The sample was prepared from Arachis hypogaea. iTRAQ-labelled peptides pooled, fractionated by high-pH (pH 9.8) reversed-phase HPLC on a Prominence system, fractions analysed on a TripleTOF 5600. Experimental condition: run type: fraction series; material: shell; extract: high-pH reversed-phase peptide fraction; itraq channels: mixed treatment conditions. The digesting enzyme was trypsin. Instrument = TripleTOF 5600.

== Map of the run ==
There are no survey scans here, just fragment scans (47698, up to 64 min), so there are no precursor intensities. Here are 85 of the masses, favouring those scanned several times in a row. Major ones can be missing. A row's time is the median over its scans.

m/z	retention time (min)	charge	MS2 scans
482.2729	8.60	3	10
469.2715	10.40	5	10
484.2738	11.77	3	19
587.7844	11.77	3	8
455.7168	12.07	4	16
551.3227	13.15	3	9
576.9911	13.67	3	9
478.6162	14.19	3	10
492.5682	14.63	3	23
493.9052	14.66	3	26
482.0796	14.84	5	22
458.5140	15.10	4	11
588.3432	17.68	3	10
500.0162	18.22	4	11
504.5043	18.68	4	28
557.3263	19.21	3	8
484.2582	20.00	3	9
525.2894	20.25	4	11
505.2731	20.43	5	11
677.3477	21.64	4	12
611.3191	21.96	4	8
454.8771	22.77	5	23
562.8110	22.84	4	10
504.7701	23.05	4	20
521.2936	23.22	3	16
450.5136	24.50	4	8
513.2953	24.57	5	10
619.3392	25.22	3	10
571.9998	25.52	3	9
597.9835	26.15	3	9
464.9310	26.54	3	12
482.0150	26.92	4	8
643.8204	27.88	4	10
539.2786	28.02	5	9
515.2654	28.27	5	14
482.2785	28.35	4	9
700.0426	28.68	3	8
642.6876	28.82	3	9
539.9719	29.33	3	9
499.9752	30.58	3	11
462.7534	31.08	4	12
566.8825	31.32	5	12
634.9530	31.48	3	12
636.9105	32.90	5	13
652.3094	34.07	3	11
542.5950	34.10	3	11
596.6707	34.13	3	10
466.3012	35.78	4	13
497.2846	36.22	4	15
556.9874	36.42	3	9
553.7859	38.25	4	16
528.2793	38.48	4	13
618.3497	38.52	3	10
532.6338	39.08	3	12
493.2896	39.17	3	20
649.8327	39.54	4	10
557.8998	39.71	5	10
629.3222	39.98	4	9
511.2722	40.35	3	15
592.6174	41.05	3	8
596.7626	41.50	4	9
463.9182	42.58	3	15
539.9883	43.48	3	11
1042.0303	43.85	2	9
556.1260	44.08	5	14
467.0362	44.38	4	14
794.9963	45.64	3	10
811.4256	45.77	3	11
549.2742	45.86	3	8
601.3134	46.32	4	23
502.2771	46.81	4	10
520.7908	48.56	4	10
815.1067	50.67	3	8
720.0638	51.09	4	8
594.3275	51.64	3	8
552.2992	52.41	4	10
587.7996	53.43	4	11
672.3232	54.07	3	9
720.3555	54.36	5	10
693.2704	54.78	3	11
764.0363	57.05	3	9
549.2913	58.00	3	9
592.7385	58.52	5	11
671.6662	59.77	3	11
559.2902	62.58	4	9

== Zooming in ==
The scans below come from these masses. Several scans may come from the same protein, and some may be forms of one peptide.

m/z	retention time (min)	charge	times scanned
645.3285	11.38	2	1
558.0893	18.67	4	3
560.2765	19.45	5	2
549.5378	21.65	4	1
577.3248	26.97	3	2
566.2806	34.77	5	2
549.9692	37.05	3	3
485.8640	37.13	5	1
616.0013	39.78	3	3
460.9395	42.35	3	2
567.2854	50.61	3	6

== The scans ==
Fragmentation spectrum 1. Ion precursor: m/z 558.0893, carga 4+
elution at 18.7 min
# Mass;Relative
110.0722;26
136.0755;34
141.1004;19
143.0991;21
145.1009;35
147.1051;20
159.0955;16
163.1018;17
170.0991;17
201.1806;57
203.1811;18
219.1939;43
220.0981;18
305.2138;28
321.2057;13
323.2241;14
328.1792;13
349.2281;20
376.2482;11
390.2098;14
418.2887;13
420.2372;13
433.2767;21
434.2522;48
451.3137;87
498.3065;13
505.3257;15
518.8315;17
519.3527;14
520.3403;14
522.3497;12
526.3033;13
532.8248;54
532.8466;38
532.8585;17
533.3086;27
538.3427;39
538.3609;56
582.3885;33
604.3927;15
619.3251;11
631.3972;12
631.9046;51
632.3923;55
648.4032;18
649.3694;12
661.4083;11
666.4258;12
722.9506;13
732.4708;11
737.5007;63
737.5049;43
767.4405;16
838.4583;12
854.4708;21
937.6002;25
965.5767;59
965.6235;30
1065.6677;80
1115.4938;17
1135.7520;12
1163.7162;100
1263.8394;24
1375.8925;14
Peptide call: [+304.2054]-K[+304.2054]PMVVVLSTQSK[+304.2054]
Estimated confidence: 0.99
Protein: Protein SIEVE ELEMENT OCCLUSION B (DS421_19g660000, A0A6B9V9X0)
Fragment matches:
tag ion: 305.21
y1: 451.31
y2-H2O: 520.34
int. PMVVV: 526.30
b4++: 532.85
y2: 538.34
b5++: 582.39
b6++: 631.90
y3-H2O: 648.40
y3-NH3: 649.37
y3: 666.43
b8-H2O++: 722.95
b1: 737.50
y4: 767.44
y5: 854.47
a3: 937.60
b3: 965.62
a5: 1135.75
b5: 1163.72
b7: 1375.89

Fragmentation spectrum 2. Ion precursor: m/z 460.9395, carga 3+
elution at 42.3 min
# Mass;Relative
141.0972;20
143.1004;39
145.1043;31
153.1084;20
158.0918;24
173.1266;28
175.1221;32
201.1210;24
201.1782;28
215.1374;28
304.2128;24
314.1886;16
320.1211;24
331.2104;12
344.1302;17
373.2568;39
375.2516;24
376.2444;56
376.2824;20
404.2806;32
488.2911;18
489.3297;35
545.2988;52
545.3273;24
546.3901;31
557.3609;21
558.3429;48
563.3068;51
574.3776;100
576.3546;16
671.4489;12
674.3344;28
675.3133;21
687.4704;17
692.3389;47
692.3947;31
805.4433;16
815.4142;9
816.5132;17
Peptide call: [+304.2054]-AISLFGDVVR
Estimated confidence: 0.99
Protein: Damage-control phosphatase ARMT1-like metal-binding domain-containing protein (Ahy_B05g074163, A0A444YYF0)
Fragment matches:
y1-NH3: 158.09
y1: 175.12
int. FGD: 320.12
y3: 373.26
b1: 376.24
y4: 488.29
b2: 489.33
y5: 545.30
b3-H2O: 558.34
b3: 576.35
b4-H2O: 671.45
y6-H2O: 674.33
y6: 692.39
y7: 805.44

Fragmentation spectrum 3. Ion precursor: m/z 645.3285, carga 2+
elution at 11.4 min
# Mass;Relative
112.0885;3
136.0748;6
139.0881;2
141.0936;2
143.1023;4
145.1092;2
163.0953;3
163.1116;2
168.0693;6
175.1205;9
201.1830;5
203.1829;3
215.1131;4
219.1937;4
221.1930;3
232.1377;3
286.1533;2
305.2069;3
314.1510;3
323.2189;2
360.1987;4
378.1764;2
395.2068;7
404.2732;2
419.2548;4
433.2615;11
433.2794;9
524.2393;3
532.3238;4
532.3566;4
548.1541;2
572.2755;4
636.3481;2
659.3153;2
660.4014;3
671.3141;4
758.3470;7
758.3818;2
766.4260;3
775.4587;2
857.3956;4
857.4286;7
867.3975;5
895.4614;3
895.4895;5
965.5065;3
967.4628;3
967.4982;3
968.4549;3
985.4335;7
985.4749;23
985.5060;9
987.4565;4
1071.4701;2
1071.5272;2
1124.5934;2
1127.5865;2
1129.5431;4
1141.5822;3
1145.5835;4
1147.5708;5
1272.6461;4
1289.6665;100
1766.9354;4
Peptide call: [+304.2054]-QVSFEYGR
Estimated confidence: 0.99
Protein: plant cystathionine gamma-synthase (Ahy_A10g047649, A0A445B325)
Fragment matches:
imm R-NH3: 112.09
imm Y: 136.07
y1: 175.12
y2-NH3: 215.11
y2: 232.14
y3-NH3: 378.18
y3: 395.21
b1: 433.28
y4: 524.24
b2: 532.32
precursor-H2O++: 636.35
y5: 671.31
y6: 758.35
b4: 766.43
y7: 857.43
b5: 895.49
precursor: 1289.67

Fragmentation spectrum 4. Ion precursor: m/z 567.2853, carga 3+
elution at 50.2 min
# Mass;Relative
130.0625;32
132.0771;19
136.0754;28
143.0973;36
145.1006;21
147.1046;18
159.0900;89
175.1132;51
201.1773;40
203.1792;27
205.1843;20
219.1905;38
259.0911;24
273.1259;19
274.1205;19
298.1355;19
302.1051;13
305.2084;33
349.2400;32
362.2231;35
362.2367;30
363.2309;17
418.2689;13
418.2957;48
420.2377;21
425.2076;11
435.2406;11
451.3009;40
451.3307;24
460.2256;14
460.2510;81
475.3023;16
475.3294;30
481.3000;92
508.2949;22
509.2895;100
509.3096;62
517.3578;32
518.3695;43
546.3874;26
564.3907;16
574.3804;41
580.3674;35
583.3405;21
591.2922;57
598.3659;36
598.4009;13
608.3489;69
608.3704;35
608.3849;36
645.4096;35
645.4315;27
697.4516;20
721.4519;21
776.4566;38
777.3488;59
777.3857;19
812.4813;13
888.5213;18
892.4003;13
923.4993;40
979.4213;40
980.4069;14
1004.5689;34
Peptide call: [+304.2054]-GFVISDWMGIDR
Estimated confidence: 0.99
Protein: beta-glucosidase (Ahy_B07g088346, A0A444YE88)
Fragment matches:
imm W: 159.09
y1: 175.11
y2-NH3: 273.13
tag ion: 305.21
b1: 362.24
y4: 460.25
a2: 481.30
b2: 509.31
a3: 580.37
y5: 591.29
b3: 608.37
b4: 721.45
y6: 777.39
y7: 892.40
b6: 923.50
y8: 979.42

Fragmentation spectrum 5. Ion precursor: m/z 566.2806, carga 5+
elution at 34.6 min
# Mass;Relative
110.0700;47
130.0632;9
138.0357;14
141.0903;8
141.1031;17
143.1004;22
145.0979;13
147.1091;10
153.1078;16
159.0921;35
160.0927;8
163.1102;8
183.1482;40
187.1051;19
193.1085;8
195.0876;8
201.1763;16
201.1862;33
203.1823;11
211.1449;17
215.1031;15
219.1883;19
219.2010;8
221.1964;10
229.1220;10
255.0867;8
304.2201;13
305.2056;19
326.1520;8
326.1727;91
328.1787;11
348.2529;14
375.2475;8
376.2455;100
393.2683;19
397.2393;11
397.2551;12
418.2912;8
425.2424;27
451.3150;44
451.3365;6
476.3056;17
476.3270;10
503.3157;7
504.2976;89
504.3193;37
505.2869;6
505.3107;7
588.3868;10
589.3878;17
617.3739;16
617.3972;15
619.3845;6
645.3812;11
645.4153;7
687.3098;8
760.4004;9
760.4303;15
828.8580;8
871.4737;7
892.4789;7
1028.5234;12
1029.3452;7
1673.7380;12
Peptide call: [+304.2054]-AQIPLDVIWNDDDHMDGHK[+304.2054]
Estimated confidence: 0.99
Protein: Alpha-xylosidase (Ahy_A05g022241, A0A445D029)
Fragment matches:
imm H: 110.07
imm W: 159.09
imm W 13C: 160.09
int. PLD: 326.17
a1: 348.25
b1: 376.25
int. PLDV: 425.24
y1: 451.32
a2: 476.31
b2: 504.30
y2: 588.39
a3: 589.39
b3: 617.40
y3: 645.42
y9++: 687.31
y4: 760.43
y11-NH3++: 828.86
y6: 1028.52
y11: 1673.74

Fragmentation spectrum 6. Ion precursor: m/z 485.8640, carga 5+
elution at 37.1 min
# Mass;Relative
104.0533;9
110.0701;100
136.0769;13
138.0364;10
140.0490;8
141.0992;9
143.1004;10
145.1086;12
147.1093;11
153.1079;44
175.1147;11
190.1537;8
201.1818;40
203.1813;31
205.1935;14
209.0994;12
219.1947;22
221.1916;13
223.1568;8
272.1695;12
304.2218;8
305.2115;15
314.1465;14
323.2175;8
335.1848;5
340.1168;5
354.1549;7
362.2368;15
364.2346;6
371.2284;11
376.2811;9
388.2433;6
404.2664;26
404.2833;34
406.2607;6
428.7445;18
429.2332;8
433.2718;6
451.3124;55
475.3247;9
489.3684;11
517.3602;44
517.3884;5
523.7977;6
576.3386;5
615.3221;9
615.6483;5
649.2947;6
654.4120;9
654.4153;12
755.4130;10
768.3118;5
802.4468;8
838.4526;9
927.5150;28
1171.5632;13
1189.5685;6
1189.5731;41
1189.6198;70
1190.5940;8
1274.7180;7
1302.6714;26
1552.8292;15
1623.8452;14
Peptide call: [+304.2054]-VLHSDAFDLIHAYGMK[+304.2054]
Estimated confidence: 0.99
Protein: a variant or close relative of Protein SIEVE ELEMENT OCCLUSION B (DS421_19g660000, A0A6B9V9X0)
Fragment matches:
imm M: 104.05
imm H: 110.07
imm Y: 136.08
int. HA: 209.10
tag ion: 305.21
int. HSD: 340.12
int. LIH: 364.23
b4++: 371.23
a1: 376.28
b1: 404.28
b5++: 428.74
y1: 451.31
a2: 489.37
b2: 517.36
b14+++: 615.32
b14+++ 13C: 615.65
b3: 654.42
y4: 802.45
b5-H2O: 838.45
b6: 927.52
b8-H2O: 1171.56
b8: 1189.62
b9: 1302.67
b11: 1552.83
b12: 1623.85

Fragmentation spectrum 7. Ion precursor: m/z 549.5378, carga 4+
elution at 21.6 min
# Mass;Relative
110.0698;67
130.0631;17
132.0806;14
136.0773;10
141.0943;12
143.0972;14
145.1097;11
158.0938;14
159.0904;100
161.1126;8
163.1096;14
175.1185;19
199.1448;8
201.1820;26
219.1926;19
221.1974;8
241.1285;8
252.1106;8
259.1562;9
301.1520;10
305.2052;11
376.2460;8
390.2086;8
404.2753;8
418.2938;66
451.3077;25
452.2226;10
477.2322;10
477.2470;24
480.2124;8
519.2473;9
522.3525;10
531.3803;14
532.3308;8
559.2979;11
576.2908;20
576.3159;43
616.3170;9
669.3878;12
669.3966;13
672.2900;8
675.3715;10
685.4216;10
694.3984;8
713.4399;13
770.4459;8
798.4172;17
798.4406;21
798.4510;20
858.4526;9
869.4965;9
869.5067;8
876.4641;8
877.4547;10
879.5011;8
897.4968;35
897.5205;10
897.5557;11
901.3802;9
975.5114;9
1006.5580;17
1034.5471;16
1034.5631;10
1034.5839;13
Peptide call: [+304.2054]-IHNEVHWVNSVVSNTR
Estimated confidence: 0.99
Protein: a variant or close relative of Protein SIEVE ELEMENT OCCLUSION B (DS421_19g660000, A0A6B9V9X0)
Fragment matches:
imm H: 110.07
y1-NH3: 158.09
imm W: 159.09
y1: 175.12
int. VV: 199.14
int. HN: 252.11
int. VNS: 301.15
y3: 390.21
b1: 418.29
y4: 477.25
int. HNEV: 480.21
y5-NH3: 559.30
y5: 576.32
b3: 669.40
y6: 675.37
a4: 770.45
b4: 798.44
y8-H2O: 858.45
a5: 869.51
y8: 876.46
b5-H2O: 879.50
b5: 897.52
y9: 975.51
a6: 1006.56
b6: 1034.56

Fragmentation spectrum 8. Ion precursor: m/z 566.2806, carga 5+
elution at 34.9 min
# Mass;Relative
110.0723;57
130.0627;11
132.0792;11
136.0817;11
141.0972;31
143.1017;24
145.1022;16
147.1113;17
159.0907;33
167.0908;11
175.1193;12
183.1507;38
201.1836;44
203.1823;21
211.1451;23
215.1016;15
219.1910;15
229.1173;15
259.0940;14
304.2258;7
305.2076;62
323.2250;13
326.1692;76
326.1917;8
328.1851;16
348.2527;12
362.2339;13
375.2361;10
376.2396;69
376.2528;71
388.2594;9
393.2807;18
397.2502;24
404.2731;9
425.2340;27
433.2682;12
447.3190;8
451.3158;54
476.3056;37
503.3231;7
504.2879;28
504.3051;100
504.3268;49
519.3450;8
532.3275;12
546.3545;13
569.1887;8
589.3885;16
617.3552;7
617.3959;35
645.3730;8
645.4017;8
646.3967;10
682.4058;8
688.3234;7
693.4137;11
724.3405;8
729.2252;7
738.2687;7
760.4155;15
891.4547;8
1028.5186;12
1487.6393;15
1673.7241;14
Same precursor as scan 5 and at about the same time. The peaks in common include scan 5's b1, b2, b3, y1, y3, y4, y6 and y11.
Peptide call: [+304.2054]-AQIPLDVIWNDDDHMDGHK[+304.2054]
Estimated confidence: 0.99
Protein: Alpha-xylosidase (Ahy_A05g022241, A0A445D029)
Fragment matches:
imm H: 110.07
imm W: 159.09
tag ion: 305.21
int. PLD: 326.17
int. LDV: 328.19
a1: 348.25
b1: 376.25
int. PLDV: 425.23
y1: 451.32
a2: 476.31
b2: 504.31
a3: 589.39
b3: 617.40
y3: 645.40
y4: 760.42
y5: 891.45
y6: 1028.52
y10: 1487.64
y11: 1673.72

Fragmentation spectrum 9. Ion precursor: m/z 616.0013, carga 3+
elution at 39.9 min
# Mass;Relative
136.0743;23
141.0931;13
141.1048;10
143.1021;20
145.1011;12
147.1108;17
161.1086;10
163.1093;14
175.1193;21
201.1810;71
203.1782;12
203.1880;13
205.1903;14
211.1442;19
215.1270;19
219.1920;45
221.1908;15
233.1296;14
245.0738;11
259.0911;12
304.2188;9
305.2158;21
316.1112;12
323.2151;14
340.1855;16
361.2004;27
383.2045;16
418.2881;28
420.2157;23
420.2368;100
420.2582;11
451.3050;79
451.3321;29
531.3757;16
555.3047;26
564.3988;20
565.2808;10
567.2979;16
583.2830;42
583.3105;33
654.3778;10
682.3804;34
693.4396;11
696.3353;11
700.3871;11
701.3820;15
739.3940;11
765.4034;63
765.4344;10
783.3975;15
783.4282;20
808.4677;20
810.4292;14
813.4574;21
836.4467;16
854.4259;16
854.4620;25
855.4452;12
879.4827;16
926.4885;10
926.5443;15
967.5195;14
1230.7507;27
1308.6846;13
Peptide call: [+304.2054]-DYVTAIADELK[+304.2054]
Estimated confidence: 0.99
Protein: EF-hand domain-containing protein (Ahy_A06g027524, A0A445CP21)
Fragment matches:
imm Y: 136.07
tag ion: 305.22
int. ADE: 316.11
b1: 420.24
y1: 451.31
a2: 555.30
y2: 564.40
b2-H2O: 565.28
b2: 583.31
a3: 654.38
b3: 682.38
y3: 693.44
b4-H2O: 765.40
b4: 783.43
y4: 808.47
b5-H2O: 836.45
b5: 854.46
y5: 879.48
b6: 967.52

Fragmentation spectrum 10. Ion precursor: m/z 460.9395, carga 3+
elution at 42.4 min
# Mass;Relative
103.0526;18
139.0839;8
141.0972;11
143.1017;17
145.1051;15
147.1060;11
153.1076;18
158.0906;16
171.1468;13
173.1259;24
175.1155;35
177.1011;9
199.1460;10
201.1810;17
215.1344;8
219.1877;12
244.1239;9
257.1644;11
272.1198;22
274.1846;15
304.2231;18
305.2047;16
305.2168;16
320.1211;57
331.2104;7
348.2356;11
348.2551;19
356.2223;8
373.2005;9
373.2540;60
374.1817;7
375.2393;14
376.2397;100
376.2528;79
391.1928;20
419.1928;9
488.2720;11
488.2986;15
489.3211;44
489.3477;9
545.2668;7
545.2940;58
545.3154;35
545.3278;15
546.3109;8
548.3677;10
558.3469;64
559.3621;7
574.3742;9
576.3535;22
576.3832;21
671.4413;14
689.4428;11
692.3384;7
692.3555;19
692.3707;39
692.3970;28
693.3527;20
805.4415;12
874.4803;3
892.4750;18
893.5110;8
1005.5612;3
Same precursor as scan 2 and at about the same time. Shared peaks include scan 2's b1, b2, b3, y3, y5 and y7.
Peptide call: [+304.2054]-AISLFGDVVR
Estimated confidence: 0.99
Protein: Damage-control phosphatase ARMT1-like metal-binding domain-containing protein (Ahy_B05g074163, A0A444YYF0)
Fragment matches:
y1-NH3: 158.09
y1: 175.12
y2-NH3: 257.16
int. GDV: 272.12
y2: 274.18
tag ion: 305.20
int. FGD: 320.12
a1: 348.26
y3-NH3: 356.22
y3: 373.25
b1: 376.25
y4: 488.27
b2: 489.32
y5: 545.29
a3: 548.37
b3-H2O: 558.35
b3: 576.35
b4-H2O: 671.44
b4: 689.44
y6: 692.37
y7: 805.44
y8-H2O: 874.48
y8: 892.48
b6: 893.51
y9: 1005.56

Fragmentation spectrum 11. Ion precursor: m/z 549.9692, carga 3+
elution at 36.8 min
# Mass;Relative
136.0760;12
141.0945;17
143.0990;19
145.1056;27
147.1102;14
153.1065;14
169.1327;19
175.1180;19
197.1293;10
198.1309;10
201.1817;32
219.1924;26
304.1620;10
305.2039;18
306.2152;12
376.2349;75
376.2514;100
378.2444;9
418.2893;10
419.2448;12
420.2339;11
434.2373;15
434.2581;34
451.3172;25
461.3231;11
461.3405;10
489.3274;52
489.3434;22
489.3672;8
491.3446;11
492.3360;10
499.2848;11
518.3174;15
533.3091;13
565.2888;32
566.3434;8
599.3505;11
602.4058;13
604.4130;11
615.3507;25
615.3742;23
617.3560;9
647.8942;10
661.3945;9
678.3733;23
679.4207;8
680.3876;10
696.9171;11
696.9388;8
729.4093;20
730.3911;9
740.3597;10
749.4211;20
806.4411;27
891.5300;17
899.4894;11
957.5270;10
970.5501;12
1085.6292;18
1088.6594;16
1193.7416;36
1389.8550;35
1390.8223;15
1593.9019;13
Peptide call: [+304.2054]-EMLAGINPVMIR
Estimated confidence: 0.99
Protein: Lipoxygenase (LOX7_G2, A0A0D4CI32)
Fragment matches:
y1: 175.12
y3: 419.24
b1: 434.26
y4: 518.32
b2: 565.29
y11-NH3++: 599.35
y5: 615.37
b3: 678.37
y6: 729.41
b4: 749.42
b5: 806.44
y8: 899.49
y9: 970.55

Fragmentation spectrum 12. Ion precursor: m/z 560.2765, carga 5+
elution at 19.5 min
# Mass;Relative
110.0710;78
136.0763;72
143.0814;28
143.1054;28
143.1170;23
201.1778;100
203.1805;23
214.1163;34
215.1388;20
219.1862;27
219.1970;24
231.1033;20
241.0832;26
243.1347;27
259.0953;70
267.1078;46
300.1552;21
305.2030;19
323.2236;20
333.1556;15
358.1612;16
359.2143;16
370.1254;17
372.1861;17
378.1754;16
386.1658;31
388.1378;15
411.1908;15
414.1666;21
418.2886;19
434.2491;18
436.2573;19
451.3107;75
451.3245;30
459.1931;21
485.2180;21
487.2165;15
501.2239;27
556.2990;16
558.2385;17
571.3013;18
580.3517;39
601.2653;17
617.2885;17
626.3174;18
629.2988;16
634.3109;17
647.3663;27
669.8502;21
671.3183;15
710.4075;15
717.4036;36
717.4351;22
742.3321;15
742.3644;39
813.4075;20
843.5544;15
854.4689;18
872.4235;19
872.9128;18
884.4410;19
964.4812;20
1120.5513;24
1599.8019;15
Peptide call: IEEEVAAAAAVGSGGFAFHEHHEK[+304.2054]
Estimated confidence: 0.99
Protein: Abscisic stress-ripening protein (Ahy_B09g099345, A0A444XUG3)
Fragment matches:
imm H: 110.07
int. AAA: 214.12
a2: 215.14
b2: 243.13
int. EVA: 300.16
int. GGFA: 333.16
int. EEV: 358.16
y3++: 359.21
int. EEE-H2O: 370.13
b3: 372.19
int. EEE: 388.14
y1: 451.32
int. AFHE: 485.22
b4: 501.22
y2: 580.35
y7++: 634.31
y8++: 669.85
b6: 671.32
y3: 717.44
b7: 742.36
b8: 813.41
y4: 854.47
y13++: 872.42
y13++ 13C: 872.91
b9: 884.44
y6: 1120.55
y11: 1599.80

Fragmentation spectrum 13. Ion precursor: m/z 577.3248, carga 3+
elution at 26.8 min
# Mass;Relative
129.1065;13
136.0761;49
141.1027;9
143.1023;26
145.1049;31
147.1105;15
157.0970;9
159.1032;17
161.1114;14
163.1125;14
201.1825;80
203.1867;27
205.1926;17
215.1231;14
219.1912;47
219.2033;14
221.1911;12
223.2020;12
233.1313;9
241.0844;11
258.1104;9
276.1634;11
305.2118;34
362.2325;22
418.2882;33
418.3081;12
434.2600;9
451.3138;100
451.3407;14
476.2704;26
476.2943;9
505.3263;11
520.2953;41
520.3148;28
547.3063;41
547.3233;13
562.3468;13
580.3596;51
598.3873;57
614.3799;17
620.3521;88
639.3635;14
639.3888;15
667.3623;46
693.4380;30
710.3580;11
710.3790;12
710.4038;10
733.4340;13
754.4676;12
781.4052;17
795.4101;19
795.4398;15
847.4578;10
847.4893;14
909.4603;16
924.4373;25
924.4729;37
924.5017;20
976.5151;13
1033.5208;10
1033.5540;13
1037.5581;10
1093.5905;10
Peptide call: [+304.2054]-ISDINEGVFK[+304.2054]
Estimated confidence: 0.99
Protein: cytokinin dehydrogenase (Ahy_A01g001621, A0A445ENX5)
Fragment matches:
tag ion: 305.21
b1: 418.29
y1: 451.31
b2: 505.33
y7-NH3++: 547.31
y2: 598.39
b3: 620.35
b4: 733.43
y4: 754.47
b5: 847.49
b6: 976.52
b7: 1033.55
y7-NH3: 1093.59

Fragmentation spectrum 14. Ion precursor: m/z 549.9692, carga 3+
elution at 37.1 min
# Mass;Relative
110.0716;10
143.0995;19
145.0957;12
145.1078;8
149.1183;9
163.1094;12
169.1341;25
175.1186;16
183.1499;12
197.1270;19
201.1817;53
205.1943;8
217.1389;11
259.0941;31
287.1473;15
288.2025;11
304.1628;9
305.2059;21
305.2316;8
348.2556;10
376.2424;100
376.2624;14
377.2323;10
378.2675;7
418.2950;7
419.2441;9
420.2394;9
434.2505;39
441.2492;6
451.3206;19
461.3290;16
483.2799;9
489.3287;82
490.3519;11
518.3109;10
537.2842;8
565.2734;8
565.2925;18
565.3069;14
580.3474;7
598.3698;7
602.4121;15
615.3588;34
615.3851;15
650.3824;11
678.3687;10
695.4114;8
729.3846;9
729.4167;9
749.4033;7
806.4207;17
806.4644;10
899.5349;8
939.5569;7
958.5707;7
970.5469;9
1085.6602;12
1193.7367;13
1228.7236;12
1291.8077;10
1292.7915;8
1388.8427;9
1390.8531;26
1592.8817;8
The same precursor as scan 11 and at about the same time. The peaks in common include that scan's b2, b3, b4, y1, y3, y4, y6 and y9.
Peptide call: [+304.2054]-EMLAGINPVMIR
Estimated confidence: 0.99
Protein: Lipoxygenase (LOX7_G2, A0A0D4CI32)
Fragment matches:
y1: 175.12
y2: 288.20
y3: 419.24
b1: 434.25
int. PVMI: 441.25
y4: 518.31
a2: 537.28
b2: 565.29
y5: 615.36
a3: 650.38
b3: 678.37
y6: 729.42
b4: 749.40
b5: 806.42
y8: 899.53
y9: 970.55

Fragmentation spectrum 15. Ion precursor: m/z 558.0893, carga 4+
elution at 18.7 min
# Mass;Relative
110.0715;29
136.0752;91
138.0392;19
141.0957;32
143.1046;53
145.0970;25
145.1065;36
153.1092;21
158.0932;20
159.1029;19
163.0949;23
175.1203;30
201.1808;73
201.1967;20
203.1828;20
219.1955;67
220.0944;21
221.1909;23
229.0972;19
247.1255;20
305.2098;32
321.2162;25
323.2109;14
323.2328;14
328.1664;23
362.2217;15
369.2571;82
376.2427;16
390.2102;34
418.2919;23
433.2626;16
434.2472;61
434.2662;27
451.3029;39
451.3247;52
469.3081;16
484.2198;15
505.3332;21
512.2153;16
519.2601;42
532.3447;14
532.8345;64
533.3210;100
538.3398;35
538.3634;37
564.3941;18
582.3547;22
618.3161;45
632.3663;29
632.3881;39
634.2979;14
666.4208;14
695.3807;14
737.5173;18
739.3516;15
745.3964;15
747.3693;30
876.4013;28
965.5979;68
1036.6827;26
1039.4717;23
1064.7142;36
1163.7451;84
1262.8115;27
Same precursor as scan 1 and at about the same time. The peaks in common include scan 1's b1, b4++, y1, y2 and y3.
Peptide call: [+304.2054]-K[+304.2054]PMVVVLSTQSK[+304.2054]
Estimated confidence: 0.99
Protein: Protein SIEVE ELEMENT OCCLUSION B (DS421_19g660000, A0A6B9V9X0)
Fragment matches:
tag ion: 305.21
int. PMV: 328.17
b1++: 369.26
y1: 451.32
b4++: 532.83
y2: 538.34
b5++: 582.35
y3: 666.42
b1: 737.52
b3: 965.60
a4: 1036.68
b4: 1064.71
b5: 1163.75
b6: 1262.81

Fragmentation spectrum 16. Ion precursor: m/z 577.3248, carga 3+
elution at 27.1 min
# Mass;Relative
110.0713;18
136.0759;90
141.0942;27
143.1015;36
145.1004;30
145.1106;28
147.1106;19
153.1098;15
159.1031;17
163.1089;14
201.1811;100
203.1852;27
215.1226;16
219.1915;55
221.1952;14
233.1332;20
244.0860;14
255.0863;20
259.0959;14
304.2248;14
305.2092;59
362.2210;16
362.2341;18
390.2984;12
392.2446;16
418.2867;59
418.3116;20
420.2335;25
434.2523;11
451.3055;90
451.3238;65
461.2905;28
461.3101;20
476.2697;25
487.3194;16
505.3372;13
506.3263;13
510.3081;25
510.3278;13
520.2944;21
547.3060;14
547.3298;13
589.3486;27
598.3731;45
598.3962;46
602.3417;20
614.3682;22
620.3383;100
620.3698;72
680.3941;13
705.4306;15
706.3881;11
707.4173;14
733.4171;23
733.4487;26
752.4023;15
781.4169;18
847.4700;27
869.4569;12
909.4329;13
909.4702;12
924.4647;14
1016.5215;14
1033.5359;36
Same precursor as scan 13 and at about the same time. The peaks in common include scan 13's b1, b2, b4, b5, b7, y1 and y2.
Peptide call: [+304.2054]-ISDINEGVFK[+304.2054]
Estimated confidence: 0.99
Protein: cytokinin dehydrogenase (Ahy_A01g001621, A0A445ENX5)
Fragment matches:
a1: 390.30
b1: 418.29
y1: 451.32
b2-H2O: 487.32
b2: 505.34
y7-NH3++: 547.31
y2: 598.40
b3-H2O: 602.34
b3: 620.37
b4: 733.45
b5: 847.47
b7-NH3: 1016.52
b7: 1033.54

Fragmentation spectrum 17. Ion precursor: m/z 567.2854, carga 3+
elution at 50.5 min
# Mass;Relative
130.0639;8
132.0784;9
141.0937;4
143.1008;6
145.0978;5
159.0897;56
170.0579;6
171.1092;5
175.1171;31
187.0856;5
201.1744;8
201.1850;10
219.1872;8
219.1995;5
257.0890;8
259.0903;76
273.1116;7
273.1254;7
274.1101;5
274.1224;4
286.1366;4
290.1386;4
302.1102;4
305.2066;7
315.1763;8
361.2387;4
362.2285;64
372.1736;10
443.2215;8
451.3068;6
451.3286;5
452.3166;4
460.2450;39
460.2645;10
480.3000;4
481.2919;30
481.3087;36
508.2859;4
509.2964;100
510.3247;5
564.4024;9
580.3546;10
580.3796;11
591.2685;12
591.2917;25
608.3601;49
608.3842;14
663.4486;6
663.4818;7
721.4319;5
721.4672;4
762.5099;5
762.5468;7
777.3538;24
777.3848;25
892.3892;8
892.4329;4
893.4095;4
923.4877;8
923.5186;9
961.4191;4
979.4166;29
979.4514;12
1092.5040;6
The same precursor as scan 4 and at about the same time. The peaks in common include that scan's b4, b6, y1, y4, y5, y6, y7 and y8.
Peptide call: [+304.2054]-GFVISDWMGIDR
Estimated confidence: 0.99
Protein: beta-glucosidase (Ahy_B07g088346, A0A444YE88)
Fragment matches:
imm W: 159.09
int. GI: 171.11
y1: 175.12
y2-NH3: 273.13
int. GID: 286.14
y2: 290.14
int. DW: 302.11
tag ion: 305.21
b1: 362.23
y4-NH3: 443.22
y4: 460.25
a2: 481.31
b2: 509.30
a3: 580.38
y5: 591.29
b3: 608.36
b4: 721.47
y6: 777.38
y7: 892.39
b6: 923.52
y8-H2O: 961.42
y8: 979.42
y9: 1092.50

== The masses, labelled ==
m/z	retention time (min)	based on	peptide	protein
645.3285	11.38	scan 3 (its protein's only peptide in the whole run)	[+304.2054]-QVSFEYGR	plant cystathionine gamma-synthase (A0A445B325) (rests on one peptide)
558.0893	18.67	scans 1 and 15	[+304.2054]-K[+304.2054]PMVVVLSTQSK[+304.2054]	Protein SIEVE ELEMENT OCCLUSION B (A0A6B9V9X0)
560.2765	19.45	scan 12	IEEEVAAAAAVGSGGFAFHEHHEK[+304.2054]	Abscisic stress-ripening protein (A0A444XUG3)
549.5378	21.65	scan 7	[+304.2054]-IHNEVHWVNSVVSNTR	a variant or close relative of Protein SIEVE ELEMENT OCCLUSION B (A0A6B9V9X0)
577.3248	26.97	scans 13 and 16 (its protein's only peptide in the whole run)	[+304.2054]-ISDINEGVFK[+304.2054]	cytokinin dehydrogenase (A0A445ENX5) (rests on one peptide)
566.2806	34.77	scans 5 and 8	[+304.2054]-AQIPLDVIWNDDDHMDGHK[+304.2054]	Alpha-xylosidase (A0A445D029)
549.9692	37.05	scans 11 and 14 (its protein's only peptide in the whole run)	[+304.2054]-EMLAGINPVMIR	Lipoxygenase (A0A0D4CI32) (rests on one peptide)
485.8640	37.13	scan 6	[+304.2054]-VLHSDAFDLIHAYGMK[+304.2054]	a variant or close relative of Protein SIEVE ELEMENT OCCLUSION B (A0A6B9V9X0)
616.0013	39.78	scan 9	[+304.2054]-DYVTAIADELK[+304.2054]	EF-hand domain-containing protein (A0A445CP21)
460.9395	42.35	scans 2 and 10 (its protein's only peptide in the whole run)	[+304.2054]-AISLFGDVVR	Damage-control phosphatase ARMT1-like metal-binding domain-containing protein (A0A444YYF0) (rests on one peptide)
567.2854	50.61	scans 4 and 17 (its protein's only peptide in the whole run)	[+304.2054]-GFVISDWMGIDR	beta-glucosidase (A0A444YE88) (rests on one peptide)

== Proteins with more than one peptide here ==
- Scans 1, 6, 7 and 15: 3 peptides of Protein SIEVE ELEMENT OCCLUSION B (DS421_19g660000, A0A6B9V9X0) or of its close relatives.